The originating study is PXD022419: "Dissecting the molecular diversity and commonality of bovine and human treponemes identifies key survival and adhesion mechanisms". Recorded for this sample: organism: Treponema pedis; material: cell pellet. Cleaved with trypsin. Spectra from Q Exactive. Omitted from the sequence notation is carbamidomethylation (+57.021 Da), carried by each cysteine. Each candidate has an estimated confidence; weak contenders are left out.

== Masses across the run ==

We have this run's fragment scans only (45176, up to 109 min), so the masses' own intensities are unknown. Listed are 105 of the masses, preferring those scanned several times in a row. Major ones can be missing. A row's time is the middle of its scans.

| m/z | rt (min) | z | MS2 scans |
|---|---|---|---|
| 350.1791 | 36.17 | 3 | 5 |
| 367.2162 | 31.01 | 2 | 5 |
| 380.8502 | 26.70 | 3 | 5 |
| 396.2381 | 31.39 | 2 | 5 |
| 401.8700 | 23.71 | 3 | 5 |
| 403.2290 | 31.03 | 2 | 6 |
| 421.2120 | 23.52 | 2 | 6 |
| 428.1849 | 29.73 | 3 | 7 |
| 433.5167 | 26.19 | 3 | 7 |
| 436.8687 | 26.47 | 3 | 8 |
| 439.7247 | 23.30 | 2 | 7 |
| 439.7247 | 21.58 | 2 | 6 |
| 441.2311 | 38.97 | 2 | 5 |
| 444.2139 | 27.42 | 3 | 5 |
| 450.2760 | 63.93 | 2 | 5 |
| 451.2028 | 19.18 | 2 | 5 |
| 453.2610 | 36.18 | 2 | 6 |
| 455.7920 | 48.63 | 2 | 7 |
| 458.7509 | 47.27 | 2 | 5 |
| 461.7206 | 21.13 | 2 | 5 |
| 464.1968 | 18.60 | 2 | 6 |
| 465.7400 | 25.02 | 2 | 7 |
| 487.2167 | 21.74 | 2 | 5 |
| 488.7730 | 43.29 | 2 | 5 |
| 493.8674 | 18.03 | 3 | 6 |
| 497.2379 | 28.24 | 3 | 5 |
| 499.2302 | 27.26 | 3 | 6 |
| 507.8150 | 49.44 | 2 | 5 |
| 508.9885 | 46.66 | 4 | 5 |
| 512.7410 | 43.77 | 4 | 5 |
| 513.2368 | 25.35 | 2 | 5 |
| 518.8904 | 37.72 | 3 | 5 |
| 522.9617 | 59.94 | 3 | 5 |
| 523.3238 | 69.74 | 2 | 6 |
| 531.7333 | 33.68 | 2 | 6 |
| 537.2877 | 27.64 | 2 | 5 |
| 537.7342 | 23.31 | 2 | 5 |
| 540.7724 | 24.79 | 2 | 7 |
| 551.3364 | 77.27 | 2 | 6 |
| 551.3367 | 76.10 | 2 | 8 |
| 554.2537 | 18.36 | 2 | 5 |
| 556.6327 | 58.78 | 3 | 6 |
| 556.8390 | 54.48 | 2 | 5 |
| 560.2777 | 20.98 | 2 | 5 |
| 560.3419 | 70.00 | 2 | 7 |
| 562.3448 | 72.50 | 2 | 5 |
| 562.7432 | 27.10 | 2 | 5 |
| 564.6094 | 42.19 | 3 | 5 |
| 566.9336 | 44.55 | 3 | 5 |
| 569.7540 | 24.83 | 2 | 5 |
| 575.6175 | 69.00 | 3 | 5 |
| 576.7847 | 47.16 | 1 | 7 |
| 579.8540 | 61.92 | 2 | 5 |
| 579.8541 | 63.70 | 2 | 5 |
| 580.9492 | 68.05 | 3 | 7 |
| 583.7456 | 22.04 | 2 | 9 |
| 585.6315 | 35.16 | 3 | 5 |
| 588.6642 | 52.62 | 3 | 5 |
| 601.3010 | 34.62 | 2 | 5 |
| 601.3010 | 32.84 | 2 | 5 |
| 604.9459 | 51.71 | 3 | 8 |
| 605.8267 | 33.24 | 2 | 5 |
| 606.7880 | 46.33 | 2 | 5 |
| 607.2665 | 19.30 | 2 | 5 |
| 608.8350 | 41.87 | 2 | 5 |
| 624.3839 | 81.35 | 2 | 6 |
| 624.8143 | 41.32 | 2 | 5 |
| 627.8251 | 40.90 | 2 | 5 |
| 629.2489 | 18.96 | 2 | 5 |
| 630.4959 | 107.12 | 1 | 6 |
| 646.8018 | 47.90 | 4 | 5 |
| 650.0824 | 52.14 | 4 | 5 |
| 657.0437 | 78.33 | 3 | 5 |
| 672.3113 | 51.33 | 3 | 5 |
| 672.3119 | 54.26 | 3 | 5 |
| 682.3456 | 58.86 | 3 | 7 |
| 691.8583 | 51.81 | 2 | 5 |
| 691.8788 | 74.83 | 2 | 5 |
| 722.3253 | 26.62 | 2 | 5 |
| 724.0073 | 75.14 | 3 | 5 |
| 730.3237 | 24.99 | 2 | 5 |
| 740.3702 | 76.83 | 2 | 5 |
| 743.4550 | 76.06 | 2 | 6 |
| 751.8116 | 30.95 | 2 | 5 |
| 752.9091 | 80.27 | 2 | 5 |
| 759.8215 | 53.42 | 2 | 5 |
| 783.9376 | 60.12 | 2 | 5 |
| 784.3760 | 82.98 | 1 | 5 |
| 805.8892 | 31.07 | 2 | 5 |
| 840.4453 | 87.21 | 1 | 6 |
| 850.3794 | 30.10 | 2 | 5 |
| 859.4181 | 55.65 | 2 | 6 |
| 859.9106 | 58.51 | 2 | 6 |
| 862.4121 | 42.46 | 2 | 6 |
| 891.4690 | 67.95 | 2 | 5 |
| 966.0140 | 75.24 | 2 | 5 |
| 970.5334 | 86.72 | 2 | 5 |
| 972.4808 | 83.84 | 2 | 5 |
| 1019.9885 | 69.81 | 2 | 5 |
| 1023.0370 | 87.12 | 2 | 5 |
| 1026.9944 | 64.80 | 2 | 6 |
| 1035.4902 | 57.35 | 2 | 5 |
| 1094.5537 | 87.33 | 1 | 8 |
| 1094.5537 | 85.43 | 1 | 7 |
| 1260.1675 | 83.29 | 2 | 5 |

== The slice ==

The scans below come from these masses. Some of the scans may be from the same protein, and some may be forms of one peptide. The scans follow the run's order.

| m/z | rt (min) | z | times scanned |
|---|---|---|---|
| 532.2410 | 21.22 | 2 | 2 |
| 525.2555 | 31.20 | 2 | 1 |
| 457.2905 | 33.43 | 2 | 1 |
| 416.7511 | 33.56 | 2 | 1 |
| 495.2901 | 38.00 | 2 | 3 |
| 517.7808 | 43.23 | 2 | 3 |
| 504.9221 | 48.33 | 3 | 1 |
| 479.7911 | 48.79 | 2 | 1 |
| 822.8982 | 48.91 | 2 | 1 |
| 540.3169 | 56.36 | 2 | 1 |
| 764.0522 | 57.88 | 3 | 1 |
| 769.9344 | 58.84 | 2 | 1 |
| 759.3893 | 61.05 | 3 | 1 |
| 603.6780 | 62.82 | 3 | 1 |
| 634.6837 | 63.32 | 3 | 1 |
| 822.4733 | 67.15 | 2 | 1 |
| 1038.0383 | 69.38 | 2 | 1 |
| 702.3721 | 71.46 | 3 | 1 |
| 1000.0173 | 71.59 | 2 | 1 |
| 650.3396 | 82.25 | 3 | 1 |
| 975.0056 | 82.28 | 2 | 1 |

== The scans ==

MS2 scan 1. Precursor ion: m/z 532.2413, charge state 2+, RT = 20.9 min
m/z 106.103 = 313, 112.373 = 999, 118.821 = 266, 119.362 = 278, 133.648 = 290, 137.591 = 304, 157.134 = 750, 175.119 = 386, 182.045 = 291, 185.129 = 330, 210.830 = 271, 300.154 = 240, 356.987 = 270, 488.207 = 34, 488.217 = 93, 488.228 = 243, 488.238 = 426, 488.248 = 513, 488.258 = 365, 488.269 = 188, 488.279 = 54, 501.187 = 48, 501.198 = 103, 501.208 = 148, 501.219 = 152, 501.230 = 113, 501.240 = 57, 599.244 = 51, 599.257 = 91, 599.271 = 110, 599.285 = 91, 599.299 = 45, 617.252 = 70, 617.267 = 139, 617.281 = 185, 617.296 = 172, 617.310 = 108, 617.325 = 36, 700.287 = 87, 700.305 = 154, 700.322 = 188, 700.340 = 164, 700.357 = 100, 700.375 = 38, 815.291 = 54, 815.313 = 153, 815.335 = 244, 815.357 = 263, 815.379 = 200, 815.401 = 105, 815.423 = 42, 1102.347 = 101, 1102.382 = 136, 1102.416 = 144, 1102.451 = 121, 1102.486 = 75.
Best candidate: ALDM(ox)EPSER, high, 99%
From: TPR domain-containing protein (TPE_2396, S5ZWS9, Treponema pedis)
Fragment matches: 175.119 y1; 488.248 y4; 617.296 y5; 185.129 b2; 300.154 b3; 599.285 y5-H2O; 815.357 y7-CH4SO; 488.207 y8-NH3^2+; 157.134 a2

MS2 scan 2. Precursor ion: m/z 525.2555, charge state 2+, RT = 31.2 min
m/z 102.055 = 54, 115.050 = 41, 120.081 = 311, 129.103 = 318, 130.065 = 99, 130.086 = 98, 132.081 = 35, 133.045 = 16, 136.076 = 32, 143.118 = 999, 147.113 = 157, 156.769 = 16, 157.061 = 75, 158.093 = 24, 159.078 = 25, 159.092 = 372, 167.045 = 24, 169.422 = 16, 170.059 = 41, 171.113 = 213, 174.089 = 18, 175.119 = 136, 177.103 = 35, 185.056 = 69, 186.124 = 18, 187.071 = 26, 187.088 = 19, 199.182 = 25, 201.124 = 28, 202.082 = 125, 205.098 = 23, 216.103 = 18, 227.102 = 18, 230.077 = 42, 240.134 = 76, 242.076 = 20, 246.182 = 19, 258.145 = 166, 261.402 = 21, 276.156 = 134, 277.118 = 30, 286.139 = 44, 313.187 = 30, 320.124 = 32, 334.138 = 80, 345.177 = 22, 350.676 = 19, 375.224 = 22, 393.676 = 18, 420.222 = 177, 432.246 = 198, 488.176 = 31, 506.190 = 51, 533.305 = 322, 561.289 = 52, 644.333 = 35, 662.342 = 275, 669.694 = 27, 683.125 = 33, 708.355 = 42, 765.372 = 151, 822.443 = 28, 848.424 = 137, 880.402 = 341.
Best candidate: SNWELSSAR, high, 99%
From: Flagellar motor protein MotB (motB, S5ZKM7, Treponema pedis)
Fragment matches: 175.119 y1; 420.222 y4; 533.305 y5; 662.342 y6; 848.424 y7; 202.082 b2; 158.093 y1-NH3; 644.333 y6-H2O; 185.056 b2-NH3; 174.089 a2; 102.055 Imm-E; 159.092 Imm-W

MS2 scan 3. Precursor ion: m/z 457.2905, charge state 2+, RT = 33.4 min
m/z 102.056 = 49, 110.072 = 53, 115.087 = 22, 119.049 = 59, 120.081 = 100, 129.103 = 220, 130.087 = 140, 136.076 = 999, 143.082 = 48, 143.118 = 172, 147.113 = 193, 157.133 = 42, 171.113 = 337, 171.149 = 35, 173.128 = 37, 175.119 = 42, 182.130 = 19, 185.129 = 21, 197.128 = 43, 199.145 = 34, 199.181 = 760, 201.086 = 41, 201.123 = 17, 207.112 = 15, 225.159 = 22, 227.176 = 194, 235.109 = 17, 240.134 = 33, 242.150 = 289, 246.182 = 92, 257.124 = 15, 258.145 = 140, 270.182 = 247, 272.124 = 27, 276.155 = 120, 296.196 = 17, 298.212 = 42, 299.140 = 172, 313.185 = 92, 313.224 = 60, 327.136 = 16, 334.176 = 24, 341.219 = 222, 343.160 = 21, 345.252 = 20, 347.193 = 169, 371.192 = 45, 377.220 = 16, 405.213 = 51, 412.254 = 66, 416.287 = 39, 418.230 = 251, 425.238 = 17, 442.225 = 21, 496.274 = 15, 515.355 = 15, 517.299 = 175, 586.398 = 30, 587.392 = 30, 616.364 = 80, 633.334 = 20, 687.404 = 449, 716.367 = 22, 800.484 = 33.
Best candidate: LIAVVAAEK, high, 99%
From: TPR domain-containing protein (TPE_2396, S5ZWS9, Treponema pedis)
Fragment matches: 147.113 y1; 276.155 y2; 347.193 y3; 418.230 y4; 517.299 y5; 616.364 y6; 687.404 y7; 800.484 y8; 227.176 b2; 298.212 b3; 129.103 y1-H2O; 130.087 y1-NH3; 258.145 y2-H2O; 199.181 a2; 242.150 internal VAA; 270.182 internal AVV; 272.124 internal AAE; 341.219 internal AVVA; 371.192 internal VAAE; 102.056 Imm-E

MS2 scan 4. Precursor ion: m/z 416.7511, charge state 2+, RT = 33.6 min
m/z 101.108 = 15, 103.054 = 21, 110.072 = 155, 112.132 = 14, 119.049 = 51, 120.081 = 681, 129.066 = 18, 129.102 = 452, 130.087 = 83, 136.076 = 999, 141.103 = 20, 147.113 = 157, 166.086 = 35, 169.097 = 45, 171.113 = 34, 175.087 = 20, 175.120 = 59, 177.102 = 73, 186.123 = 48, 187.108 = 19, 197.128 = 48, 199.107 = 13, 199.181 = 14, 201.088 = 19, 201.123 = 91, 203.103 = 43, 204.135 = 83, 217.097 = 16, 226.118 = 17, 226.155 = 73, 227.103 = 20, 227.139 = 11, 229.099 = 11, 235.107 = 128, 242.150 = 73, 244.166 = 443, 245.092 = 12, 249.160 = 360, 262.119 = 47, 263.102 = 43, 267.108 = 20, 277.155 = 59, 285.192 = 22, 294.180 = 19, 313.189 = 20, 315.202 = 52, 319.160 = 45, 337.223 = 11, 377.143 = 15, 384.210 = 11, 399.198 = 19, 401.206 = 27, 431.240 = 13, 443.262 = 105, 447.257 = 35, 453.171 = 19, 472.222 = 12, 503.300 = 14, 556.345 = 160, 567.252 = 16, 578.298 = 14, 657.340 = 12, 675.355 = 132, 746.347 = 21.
Best candidate: YLLGAAPK, high, 99%
From: Probable tRNA sulfurtransferase (thiI, S5ZSG6, Treponema pedis)
Fragment matches: 147.113 y1; 244.166 y2; 315.202 y3; 443.262 y5; 556.345 y6; 277.155 b2; 447.257 b4; 129.102 y1-H2O; 130.087 y1-NH3; 226.155 y2-H2O; 227.139 y2-NH3; 249.160 a2; 129.066 internal GA; 141.103 internal AP-CO; 169.097 internal AP; 171.113 internal LG; 242.150 internal LGA; 313.189 internal LGAA; 101.108 Imm-K; 136.076 Imm-Y

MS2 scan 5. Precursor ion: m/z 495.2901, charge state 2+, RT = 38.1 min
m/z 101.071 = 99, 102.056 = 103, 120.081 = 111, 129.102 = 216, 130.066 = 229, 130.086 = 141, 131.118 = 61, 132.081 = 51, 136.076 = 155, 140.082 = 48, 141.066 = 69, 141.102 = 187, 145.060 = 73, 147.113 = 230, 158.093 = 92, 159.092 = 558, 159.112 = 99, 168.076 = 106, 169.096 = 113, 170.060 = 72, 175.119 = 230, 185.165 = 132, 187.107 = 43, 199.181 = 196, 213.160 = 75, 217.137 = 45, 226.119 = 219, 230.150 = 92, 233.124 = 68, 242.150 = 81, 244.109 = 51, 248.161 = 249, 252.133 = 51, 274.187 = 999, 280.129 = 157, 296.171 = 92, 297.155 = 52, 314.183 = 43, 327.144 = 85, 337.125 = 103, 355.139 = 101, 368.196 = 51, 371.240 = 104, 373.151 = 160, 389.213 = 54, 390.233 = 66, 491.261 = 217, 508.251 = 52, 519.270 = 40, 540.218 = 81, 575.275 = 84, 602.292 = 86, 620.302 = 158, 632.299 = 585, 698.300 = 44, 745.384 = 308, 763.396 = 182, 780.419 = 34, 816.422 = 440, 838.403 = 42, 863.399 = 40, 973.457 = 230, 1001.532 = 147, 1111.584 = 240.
Best candidate: unassigned

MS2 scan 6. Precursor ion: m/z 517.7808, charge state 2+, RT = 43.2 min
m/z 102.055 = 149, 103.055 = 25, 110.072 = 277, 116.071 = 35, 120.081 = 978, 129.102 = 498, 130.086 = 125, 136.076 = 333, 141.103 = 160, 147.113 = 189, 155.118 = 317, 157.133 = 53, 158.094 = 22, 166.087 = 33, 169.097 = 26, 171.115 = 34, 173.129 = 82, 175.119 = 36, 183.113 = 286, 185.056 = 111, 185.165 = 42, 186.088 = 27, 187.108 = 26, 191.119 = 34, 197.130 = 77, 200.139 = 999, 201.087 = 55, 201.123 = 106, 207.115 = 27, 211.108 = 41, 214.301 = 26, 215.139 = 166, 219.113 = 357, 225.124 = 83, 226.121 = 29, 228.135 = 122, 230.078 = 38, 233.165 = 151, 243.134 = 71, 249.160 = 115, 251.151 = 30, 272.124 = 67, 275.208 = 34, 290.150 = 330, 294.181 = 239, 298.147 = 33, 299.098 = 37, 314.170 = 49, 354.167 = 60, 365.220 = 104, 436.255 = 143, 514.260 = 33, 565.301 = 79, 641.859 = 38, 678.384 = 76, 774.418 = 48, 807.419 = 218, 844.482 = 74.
Best candidate: NIEIEAAFK, high, 99%
From: Aminotransferase (TPE_2048, S5ZPH2, Treponema pedis)
Fragment matches: 147.113 y1; 294.181 y2; 365.220 y3; 436.255 y4; 565.301 y5; 678.384 y6; 807.419 y7; 228.135 b2; 129.102 y1-H2O; 130.086 y1-NH3; 211.108 b2-NH3; 200.139 a2; 191.119 internal AF-CO; 201.087 internal EA; 215.139 internal IE-CO; 219.113 internal AF; 225.124 internal IE-H2O; 243.134 internal IE; 272.124 internal EAA; 290.150 internal AAF; 314.170 internal IEA; 102.055 Imm-E; 120.081 Imm-F

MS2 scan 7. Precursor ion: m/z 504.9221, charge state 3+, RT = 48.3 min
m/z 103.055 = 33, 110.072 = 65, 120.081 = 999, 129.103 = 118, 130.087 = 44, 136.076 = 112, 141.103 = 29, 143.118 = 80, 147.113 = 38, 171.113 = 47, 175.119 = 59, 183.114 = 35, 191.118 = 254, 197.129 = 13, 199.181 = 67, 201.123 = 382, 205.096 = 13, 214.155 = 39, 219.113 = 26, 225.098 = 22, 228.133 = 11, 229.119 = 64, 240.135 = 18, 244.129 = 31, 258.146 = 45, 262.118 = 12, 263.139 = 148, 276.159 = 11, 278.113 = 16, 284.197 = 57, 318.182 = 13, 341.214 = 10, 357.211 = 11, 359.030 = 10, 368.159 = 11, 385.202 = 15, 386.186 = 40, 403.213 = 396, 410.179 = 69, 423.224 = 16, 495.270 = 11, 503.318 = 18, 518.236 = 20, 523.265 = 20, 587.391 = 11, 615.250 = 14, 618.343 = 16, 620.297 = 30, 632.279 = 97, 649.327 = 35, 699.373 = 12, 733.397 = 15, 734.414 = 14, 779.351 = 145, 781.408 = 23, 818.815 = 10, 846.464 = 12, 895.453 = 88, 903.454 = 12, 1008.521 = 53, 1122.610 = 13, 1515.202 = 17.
Best candidate: HSANISGFYLFEK, high, 99%
From: Adenylate cyclase (TPE_2595, S5ZQY6, Treponema pedis)
Fragment matches: 147.113 y1; 276.159 y2; 423.224 y3; 699.373 y5; 903.454 y7; 225.098 b2; 410.179 b4; 523.265 b5; 129.103 y1-H2O; 130.087 y1-NH3; 258.146 y2-H2O; 495.270 a5; 368.159 internal GFY; 110.072 Imm-H; 120.081 Imm-F; 136.076 Imm-Y
Likely also present: AFGLIINYDKVEK/3 at m/z 503.95, with 219.113 b2; 503.318 y4; 618.343 y5; 781.408 y6; 895.453 y7

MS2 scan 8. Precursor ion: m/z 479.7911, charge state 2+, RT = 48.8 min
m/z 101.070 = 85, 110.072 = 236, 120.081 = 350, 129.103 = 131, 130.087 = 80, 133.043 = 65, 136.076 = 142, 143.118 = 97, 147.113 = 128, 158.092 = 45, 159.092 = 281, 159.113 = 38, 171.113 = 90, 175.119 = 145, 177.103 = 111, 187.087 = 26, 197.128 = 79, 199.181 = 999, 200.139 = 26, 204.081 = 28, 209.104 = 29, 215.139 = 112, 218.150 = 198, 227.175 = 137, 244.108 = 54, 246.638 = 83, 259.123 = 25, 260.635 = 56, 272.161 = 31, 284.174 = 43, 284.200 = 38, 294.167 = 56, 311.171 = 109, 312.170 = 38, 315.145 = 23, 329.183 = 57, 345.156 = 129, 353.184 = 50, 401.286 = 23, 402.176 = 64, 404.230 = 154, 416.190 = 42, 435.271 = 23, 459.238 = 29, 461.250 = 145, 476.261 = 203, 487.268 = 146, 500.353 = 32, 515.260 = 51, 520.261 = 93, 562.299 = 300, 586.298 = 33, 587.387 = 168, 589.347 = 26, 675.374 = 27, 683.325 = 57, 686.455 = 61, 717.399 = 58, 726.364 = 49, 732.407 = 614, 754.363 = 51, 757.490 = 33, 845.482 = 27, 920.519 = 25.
Best candidate: LIGITGWAK, high, 99%
From: Probable tRNA sulfurtransferase (thiI, S5ZSG6, Treponema pedis)
Fragment matches: 147.113 y1; 218.150 y2; 404.230 y3; 461.250 y4; 562.299 y5; 732.407 y7; 845.482 y8; 227.175 b2; 284.200 b3; 129.103 y1-H2O; 130.087 y1-NH3; 200.139 y2-H2O; 199.181 a2; 143.118 internal IG-CO; 171.113 internal IG; 197.128 internal IT-H2O; 215.139 internal IT; 244.108 internal GW; 272.161 internal GIT; 315.145 internal GWA; 329.183 internal GITG; 345.156 internal TGW; 416.190 internal TGWA; 159.092 Imm-W
Likely also present: RHPEYAVSVLLR/3 at m/z 480.61, with 175.119 y1; 294.167 b2; 401.286 y3; 500.353 y4; 520.261 b4; 587.387 y5; 683.325 b5; 686.455 y6; 754.363 b6; 757.490 y7

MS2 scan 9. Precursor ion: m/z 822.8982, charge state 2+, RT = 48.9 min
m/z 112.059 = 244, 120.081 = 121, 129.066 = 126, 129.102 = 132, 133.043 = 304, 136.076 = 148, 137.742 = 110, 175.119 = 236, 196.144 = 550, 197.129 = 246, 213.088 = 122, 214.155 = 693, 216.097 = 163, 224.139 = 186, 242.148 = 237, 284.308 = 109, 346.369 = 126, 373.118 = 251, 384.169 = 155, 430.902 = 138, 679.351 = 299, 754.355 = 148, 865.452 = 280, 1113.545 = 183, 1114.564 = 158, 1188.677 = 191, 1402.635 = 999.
Best candidate: QICETFSVSGAAAFR isolated at M+1, medium, 80%
From: Aminotransferase (TPE_2048, S5ZPH2, Treponema pedis), if the peptide is right
Fragment matches: 175.119 y1; 679.351 y7; 865.452 y9; 1402.635 y13; 242.148 b2; 224.139 b2-H2O; 384.169 b3-H2O; 214.155 a2; 129.066 internal GA; 216.097 internal SGA; 120.081 Imm-F; 133.043 Imm-C(cam)

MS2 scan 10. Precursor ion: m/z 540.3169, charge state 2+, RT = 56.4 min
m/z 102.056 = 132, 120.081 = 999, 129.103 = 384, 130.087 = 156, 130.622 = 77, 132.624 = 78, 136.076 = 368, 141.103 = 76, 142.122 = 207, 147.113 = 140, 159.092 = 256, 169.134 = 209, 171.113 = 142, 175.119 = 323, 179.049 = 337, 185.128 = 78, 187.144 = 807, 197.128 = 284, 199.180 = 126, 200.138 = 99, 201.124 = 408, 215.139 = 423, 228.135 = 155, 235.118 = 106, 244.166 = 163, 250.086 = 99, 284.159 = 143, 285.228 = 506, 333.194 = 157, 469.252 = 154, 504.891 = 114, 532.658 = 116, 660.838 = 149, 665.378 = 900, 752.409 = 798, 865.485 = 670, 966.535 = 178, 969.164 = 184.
Best candidate: LTISPVFFR, high, 99%
From: Guanylate cyclase domain-containing protein (TPE_0635, S6A311, Treponema pedis)
Fragment matches: 175.119 y1; 469.252 y3; 665.378 y5; 333.194 y5^2+; 752.409 y6; 865.485 y7; 966.535 y8; 215.139 b2; 197.128 b2-H2O; 187.144 a2; 201.124 internal IS; 284.159 internal SPV; 120.081 Imm-F

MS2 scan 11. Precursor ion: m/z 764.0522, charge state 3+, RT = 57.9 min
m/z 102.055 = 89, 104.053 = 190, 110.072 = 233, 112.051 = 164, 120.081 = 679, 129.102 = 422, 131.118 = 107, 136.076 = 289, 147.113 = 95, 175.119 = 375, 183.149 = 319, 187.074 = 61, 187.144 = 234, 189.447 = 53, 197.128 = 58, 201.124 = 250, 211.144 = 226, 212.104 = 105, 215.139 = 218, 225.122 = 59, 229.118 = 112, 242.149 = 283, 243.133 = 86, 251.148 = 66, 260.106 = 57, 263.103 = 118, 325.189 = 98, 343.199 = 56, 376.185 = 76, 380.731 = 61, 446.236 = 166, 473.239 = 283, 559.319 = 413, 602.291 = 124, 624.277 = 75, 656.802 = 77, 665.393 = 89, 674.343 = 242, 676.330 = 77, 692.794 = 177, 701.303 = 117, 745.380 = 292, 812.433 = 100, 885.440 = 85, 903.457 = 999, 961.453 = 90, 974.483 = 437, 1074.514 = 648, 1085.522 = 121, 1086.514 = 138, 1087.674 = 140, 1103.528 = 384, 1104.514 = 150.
Best candidate: LKECAPLFDIEAGTADLAAER, high, 99%
From: TPR domain-containing protein (TPE_2396, S5ZWS9, Treponema pedis)
Fragment matches: 175.119 y1; 446.236 y4; 559.319 y5; 674.343 y6; 745.380 y7; 903.457 y9; 974.483 y10; 1103.528 y11; 602.291 b5; 812.433 b7; 1074.514 b9; 885.440 y9-H2O; 1085.522 y11-H2O; 1086.514 y11-NH3; 183.149 internal PL-CO; 201.124 internal DI-CO; 211.144 internal PL; 215.139 internal IE-CO; 225.122 internal IE-H2O; 229.118 internal DI; 243.133 internal IE; 263.103 internal FD; 376.185 internal LFD; 473.239 internal PLFD; 102.055 Imm-E; 120.081 Imm-F

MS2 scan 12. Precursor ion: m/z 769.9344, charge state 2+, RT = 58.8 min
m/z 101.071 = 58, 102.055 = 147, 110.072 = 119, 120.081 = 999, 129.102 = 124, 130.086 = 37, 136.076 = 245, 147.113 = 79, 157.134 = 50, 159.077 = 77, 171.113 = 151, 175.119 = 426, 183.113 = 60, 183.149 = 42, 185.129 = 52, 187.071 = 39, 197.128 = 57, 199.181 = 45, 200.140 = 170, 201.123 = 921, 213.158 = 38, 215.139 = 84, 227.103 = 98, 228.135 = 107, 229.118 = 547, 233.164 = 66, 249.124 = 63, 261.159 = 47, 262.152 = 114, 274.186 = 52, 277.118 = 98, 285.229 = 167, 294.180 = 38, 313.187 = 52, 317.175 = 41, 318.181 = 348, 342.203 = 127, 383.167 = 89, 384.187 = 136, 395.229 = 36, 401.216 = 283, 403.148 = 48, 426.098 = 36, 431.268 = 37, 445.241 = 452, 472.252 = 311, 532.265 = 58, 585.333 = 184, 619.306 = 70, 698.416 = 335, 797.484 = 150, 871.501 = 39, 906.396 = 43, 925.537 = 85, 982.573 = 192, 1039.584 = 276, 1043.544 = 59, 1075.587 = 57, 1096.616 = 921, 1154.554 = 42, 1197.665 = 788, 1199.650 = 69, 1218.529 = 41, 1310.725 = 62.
Best candidate: DILTGGGGAVLLAPER, high, 99%
From: Aminotransferase (TPE_2048, S5ZPH2, Treponema pedis)
Fragment matches: 175.119 y1; 401.216 y3; 472.252 y4; 585.333 y5; 698.416 y6; 797.484 y7; 925.537 y9; 982.573 y10; 1039.584 y11; 1096.616 y12; 1197.665 y13; 1310.725 y14; 229.118 b2; 342.203 b3; 384.187 y3-NH3; 201.123 a2; 157.134 internal LA-CO; 159.077 internal TG; 171.113 internal AV; 185.129 internal LA; 197.128 internal LT-H2O; 213.158 internal VL; 215.139 internal LT; 227.103 internal PE; 228.135 internal GAV; 102.055 Imm-E

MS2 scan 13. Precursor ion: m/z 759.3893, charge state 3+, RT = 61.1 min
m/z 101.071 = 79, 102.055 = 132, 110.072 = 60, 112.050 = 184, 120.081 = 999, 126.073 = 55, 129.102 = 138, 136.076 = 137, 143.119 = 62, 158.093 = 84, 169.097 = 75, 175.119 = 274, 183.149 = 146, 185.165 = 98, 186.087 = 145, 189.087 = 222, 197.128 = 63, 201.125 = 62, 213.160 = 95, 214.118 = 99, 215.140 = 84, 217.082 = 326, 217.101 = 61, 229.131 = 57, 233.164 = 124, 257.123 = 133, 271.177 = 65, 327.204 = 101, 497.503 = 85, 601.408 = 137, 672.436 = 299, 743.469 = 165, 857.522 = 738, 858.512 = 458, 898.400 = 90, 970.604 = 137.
Best candidate: SEENKENQEAFINAASLLLR, fairly high, 90%
From: Aminotransferase (TPE_2048, S5ZPH2, Treponema pedis)
Fragment matches: 175.119 y1; 601.408 y5; 672.436 y6; 743.469 y7; 857.522 y8; 970.604 y9; 217.082 b2; 158.093 y1-NH3; 271.177 y2-NH3; 189.087 a2; 186.087 internal NA; 201.125 internal SL; 257.123 internal NAA; 101.071 Imm-Q; 102.055 Imm-E; 120.081 Imm-F

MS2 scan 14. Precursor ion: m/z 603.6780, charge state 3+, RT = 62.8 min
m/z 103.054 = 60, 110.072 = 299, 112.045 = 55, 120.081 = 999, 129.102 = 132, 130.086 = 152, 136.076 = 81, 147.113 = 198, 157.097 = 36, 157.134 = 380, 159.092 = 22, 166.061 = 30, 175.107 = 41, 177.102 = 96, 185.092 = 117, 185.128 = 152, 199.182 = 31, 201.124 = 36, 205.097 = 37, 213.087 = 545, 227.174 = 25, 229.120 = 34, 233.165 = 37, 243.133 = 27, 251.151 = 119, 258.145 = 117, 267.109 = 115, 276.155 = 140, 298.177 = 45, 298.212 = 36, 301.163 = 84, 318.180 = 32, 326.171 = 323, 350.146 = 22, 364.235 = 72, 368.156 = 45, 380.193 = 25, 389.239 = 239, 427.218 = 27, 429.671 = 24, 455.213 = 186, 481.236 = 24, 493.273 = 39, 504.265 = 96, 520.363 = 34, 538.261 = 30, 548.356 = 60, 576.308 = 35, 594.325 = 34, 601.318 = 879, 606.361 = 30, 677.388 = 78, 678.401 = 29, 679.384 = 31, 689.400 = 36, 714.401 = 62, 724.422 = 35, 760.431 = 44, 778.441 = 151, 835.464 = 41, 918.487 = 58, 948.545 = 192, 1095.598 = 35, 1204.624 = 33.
Best candidate: ALILHETLGFLPDIEK, high, 99%
From: Aminotransferase (TPE_2048, S5ZPH2, Treponema pedis)
Fragment matches: 147.113 y1; 276.155 y2; 389.239 y3; 504.265 y4; 601.318 y5; 301.163 y5^2+; 714.401 y6; 918.487 y8; 185.128 b2; 298.212 b3; 548.356 b5; 677.388 b6; 778.441 b7; 948.545 b9; 1095.598 b10; 129.102 y1-H2O; 130.086 y1-NH3; 258.145 y2-H2O; 760.431 b7-H2O; 157.134 a2; 520.363 a5; 177.102 internal GF-CO; 185.092 internal PD-CO; 199.182 internal LI-CO; 205.097 internal GF; 213.087 internal PD; 227.174 internal LI; 243.133 internal IE; 251.151 internal LH; 267.109 internal HE; 318.180 internal LGF; 326.171 internal LPD; 350.146 internal HET-H2O; 364.235 internal ILH; 368.156 internal HET; 380.193 internal LHE; 455.213 internal PDIE; 481.236 internal LHET; 493.273 internal ILHE; 110.072 Imm-H; 120.081 Imm-F

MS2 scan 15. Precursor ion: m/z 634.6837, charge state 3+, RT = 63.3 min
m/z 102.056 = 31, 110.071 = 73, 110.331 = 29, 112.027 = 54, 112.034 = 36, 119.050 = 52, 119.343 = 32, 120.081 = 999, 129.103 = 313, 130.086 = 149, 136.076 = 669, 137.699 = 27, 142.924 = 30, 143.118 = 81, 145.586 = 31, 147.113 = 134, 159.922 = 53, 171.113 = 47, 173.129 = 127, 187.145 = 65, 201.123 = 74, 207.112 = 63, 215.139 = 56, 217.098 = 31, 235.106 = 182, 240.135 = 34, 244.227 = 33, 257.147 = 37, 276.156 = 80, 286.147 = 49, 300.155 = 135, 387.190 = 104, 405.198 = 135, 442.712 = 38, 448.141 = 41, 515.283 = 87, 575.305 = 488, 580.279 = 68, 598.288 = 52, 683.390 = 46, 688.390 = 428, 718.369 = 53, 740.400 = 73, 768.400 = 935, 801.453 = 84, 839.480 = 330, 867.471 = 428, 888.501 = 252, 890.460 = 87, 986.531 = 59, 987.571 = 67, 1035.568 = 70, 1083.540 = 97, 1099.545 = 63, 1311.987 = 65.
Best candidate: ERPAGSLGVFSILGLEEK, high, 99%
From: Aminotransferase (TPE_2048, S5ZPH2, Treponema pedis)
Fragment matches: 147.113 y1; 276.156 y2; 405.198 y3; 575.305 y5; 688.390 y6; 888.501 y8; 1035.568 y9; 286.147 b2; 598.288 b6; 768.400 b8; 867.471 b9; 129.103 y1-H2O; 130.086 y1-NH3; 387.190 y3-H2O; 580.279 b6-H2O; 1083.540 b11-H2O; 102.056 a1; 740.400 a8; 143.118 internal LG-CO; 171.113 internal LG; 173.129 internal SL-CO; 201.123 internal SL; 207.112 internal FS-CO; 217.098 internal FS-H2O; 235.106 internal FS; 300.155 internal GLE; 120.081 Imm-F

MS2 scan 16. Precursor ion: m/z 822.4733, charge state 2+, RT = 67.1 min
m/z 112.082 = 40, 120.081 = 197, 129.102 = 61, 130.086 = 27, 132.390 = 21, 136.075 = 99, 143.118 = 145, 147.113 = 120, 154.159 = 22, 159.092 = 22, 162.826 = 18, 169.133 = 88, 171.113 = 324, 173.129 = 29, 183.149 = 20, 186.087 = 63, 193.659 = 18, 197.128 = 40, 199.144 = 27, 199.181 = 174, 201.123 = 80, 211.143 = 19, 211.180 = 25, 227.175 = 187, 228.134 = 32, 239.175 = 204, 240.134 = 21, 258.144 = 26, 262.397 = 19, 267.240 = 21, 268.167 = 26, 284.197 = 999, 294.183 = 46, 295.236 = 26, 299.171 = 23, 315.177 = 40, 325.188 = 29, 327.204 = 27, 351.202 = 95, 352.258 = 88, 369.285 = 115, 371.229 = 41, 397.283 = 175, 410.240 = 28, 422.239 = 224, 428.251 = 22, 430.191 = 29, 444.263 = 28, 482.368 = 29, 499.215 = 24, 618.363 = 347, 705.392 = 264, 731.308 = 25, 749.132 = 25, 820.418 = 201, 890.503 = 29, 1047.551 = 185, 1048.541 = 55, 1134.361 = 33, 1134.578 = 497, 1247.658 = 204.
Best candidate: GLLLLSGGIDSPVAGFK, high, 99%
From: Probable tRNA sulfurtransferase (thiI, S5ZSG6, Treponema pedis)
Fragment matches: 147.113 y1; 294.183 y2; 351.202 y3; 422.239 y4; 618.363 y6; 705.392 y7; 820.418 y8; 1047.551 y11; 1134.578 y12; 1247.658 y13; 171.113 b2; 284.197 b3; 397.283 b4; 129.102 y1-H2O; 130.086 y1-NH3; 143.118 a2; 369.285 a4; 169.133 internal PV-CO; 173.129 internal LS-CO; 197.128 internal PV; 199.181 internal LL-CO; 201.123 internal LS; 227.175 internal LL; 228.134 internal GGI; 240.134 internal LSG-H2O; 258.144 internal LSG; 268.167 internal PVA; 325.188 internal PVAG; 371.229 internal LLSG; 120.081 Imm-F

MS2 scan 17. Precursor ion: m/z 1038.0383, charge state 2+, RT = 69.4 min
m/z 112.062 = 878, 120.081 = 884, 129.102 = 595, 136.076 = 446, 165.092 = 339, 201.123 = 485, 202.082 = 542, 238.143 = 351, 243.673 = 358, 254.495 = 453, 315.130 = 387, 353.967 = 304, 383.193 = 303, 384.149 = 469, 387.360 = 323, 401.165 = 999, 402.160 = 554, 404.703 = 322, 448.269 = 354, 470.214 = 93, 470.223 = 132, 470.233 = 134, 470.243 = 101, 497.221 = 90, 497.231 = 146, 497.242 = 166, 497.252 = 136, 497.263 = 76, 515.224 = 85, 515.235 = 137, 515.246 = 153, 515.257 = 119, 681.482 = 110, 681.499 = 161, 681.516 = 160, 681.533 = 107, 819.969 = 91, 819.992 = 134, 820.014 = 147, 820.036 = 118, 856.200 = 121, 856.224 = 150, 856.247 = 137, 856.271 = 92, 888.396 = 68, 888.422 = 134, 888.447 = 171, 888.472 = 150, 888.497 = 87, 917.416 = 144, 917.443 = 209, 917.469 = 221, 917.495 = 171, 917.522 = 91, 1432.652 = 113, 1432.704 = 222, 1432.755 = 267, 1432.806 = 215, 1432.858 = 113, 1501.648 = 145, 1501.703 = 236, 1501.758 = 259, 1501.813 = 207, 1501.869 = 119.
Best candidate: AENSLQIGFLNDADDLLVK, medium, 70%
From: TPR domain-containing protein (TPE_2396, S5ZWS9, Treponema pedis), if the peptide is right
Fragment matches: 888.472 y8; 1432.755 y13; 315.130 b3; 402.160 b4; 515.246 b5; 129.102 y1-H2O; 384.149 b4-H2O; 497.231 b5-H2O; 120.081 Imm-F

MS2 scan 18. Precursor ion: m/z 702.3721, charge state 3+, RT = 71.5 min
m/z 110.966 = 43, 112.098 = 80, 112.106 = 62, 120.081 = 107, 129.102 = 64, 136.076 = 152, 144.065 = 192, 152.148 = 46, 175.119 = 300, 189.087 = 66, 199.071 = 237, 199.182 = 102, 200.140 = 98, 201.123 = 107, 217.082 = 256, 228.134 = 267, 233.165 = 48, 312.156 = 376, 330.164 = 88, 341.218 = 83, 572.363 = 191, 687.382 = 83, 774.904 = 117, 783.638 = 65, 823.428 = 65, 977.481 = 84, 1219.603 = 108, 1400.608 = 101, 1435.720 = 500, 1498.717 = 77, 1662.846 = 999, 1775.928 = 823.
Best candidate: DTLLNLAQFLSSDDLAGRR, fairly high, 90%
From: Flagellar motor protein MotB (motB, S5ZKM7, Treponema pedis)
Fragment matches: 175.119 y1; 572.363 y5; 687.382 y6; 1435.720 y13; 774.904 y14^2+; 1662.846 y15; 1775.928 y16; 217.082 b2; 330.164 b3; 1219.603 y11-NH3; 199.071 b2-H2O; 312.156 b3-H2O; 189.087 a2; 200.140 internal LN-CO; 201.123 internal LS; 228.134 internal LN; 341.218 internal LLN; 120.081 Imm-F

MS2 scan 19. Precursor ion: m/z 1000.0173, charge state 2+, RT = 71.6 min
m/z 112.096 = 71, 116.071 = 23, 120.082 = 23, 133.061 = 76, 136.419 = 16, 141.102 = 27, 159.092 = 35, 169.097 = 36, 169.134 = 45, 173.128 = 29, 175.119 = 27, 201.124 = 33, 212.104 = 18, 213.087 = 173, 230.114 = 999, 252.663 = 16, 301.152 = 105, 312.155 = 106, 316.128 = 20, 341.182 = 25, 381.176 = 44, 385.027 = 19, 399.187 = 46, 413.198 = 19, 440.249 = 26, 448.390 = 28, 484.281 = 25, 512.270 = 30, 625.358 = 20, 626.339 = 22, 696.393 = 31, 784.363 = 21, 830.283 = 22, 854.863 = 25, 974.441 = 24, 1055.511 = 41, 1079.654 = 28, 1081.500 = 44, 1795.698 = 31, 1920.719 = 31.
Best candidate: no confident match

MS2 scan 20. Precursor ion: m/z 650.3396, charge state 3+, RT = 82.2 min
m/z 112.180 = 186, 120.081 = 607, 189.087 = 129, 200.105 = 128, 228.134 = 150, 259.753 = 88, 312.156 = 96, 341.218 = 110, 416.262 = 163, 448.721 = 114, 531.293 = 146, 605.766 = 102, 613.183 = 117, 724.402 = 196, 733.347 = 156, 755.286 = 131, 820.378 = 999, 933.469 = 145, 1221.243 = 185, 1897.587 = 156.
Best candidate: DTLLNLAQFLSSDDLAGR, fairly high, 90%
From: Flagellar motor protein MotB (motB, S5ZKM7, Treponema pedis)
Fragment matches: 416.262 y4; 531.293 y5; 733.347 y7; 820.378 y8; 933.469 y9; 312.156 b3-H2O; 724.402 b7-NH3; 189.087 a2; 200.105 internal AQ; 228.134 internal LN; 341.218 internal LLN; 120.081 Imm-F

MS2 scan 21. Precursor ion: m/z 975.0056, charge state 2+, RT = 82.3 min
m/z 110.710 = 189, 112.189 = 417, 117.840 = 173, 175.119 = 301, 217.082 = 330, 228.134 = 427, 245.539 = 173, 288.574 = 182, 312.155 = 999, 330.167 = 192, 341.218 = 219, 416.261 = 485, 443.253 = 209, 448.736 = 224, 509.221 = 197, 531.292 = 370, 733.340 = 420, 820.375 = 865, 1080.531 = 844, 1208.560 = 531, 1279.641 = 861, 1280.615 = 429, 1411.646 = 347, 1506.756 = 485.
Same neutral mass as scan 20, at another charge and at about the same time. Recurring here: scan 20's y4, y5, y7 and y8.
Best candidate: DTLLNLAQFLSSDDLAGR, high, 99%
From: Flagellar motor protein MotB (motB, S5ZKM7, Treponema pedis)
Fragment matches: 175.119 y1; 416.261 y4; 531.292 y5; 733.340 y7; 820.375 y8; 1080.531 y10; 1279.641 y12; 1506.756 y14; 217.082 b2; 330.167 b3; 443.253 b4; 312.155 b3-H2O; 228.134 internal LN; 341.218 internal LLN

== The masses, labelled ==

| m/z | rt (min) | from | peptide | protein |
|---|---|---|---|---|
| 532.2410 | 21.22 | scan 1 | ALDM(ox)EPSER | TPR domain-containing protein (S5ZWS9) |
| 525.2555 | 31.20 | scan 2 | SNWELSSAR | motB |
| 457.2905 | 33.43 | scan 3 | LIAVVAAEK | TPR domain-containing protein (S5ZWS9) |
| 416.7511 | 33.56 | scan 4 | YLLGAAPK | thiI |
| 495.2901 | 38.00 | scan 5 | not assigned | - |
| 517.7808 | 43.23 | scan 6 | NIEIEAAFK | Aminotransferase (S5ZPH2) |
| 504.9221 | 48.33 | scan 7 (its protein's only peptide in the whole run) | HSANISGFYLFEK | Adenylate cyclase (S5ZQY6) (rests on one peptide) |
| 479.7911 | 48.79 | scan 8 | LIGITGWAK | thiI |
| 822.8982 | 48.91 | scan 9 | QICETFSVSGAAAFR isolated at M+1 (uncertain) | Aminotransferase (S5ZPH2), if the peptide is right |
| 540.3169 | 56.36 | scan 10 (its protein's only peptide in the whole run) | LTISPVFFR | Guanylate cyclase domain-containing protein (S6A311) (rests on one peptide) |
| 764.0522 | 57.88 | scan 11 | LKECAPLFDIEAGTADLAAER | TPR domain-containing protein (S5ZWS9) |
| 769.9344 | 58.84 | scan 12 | DILTGGGGAVLLAPER | Aminotransferase (S5ZPH2) |
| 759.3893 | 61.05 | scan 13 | SEENKENQEAFINAASLLLR | Aminotransferase (S5ZPH2) |
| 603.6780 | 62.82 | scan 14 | ALILHETLGFLPDIEK | Aminotransferase (S5ZPH2) |
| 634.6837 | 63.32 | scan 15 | ERPAGSLGVFSILGLEEK | Aminotransferase (S5ZPH2) |
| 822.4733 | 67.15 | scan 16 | GLLLLSGGIDSPVAGFK | thiI |
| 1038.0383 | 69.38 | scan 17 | AENSLQIGFLNDADDLLVK (uncertain) | TPR domain-containing protein (S5ZWS9), if the peptide is right |
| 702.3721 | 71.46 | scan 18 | DTLLNLAQFLSSDDLAGRR | motB |
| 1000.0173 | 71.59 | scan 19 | not assigned | - |
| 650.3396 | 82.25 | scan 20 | DTLLNLAQFLSSDDLAGR | motB |
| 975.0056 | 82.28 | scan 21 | DTLLNLAQFLSSDDLAGR | motB |

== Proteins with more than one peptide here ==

- Scans 1, 3 and 11: 3 peptides of TPR domain-containing protein (TPE_2396, S5ZWS9, Treponema pedis). These scans cover residues 603-623, 686-694 and 698-706 of its 745 residues. Scan 17 may belong here too.
- Scans 2, 18, 20 and 21: 3 peptides of Flagellar motor protein MotB (motB, S5ZKM7, Treponema pedis). These scans cover residues 139-157 and 176-184 of its 238 residues.
- Scans 4, 8 and 16: 3 peptides of Probable tRNA sulfurtransferase (thiI, S5ZSG6, Treponema pedis). These scans cover residues 34-41, 68-76 and 178-194 of its 387 residues.
- Scans 6, 12, 13, 14 and 15: 5 peptides of Aminotransferase (TPE_2048, S5ZPH2, Treponema pedis). These scans cover residues 122-137, 159-192, 284-292 and 302-321 of its 347 residues. Scan 9 may belong here too.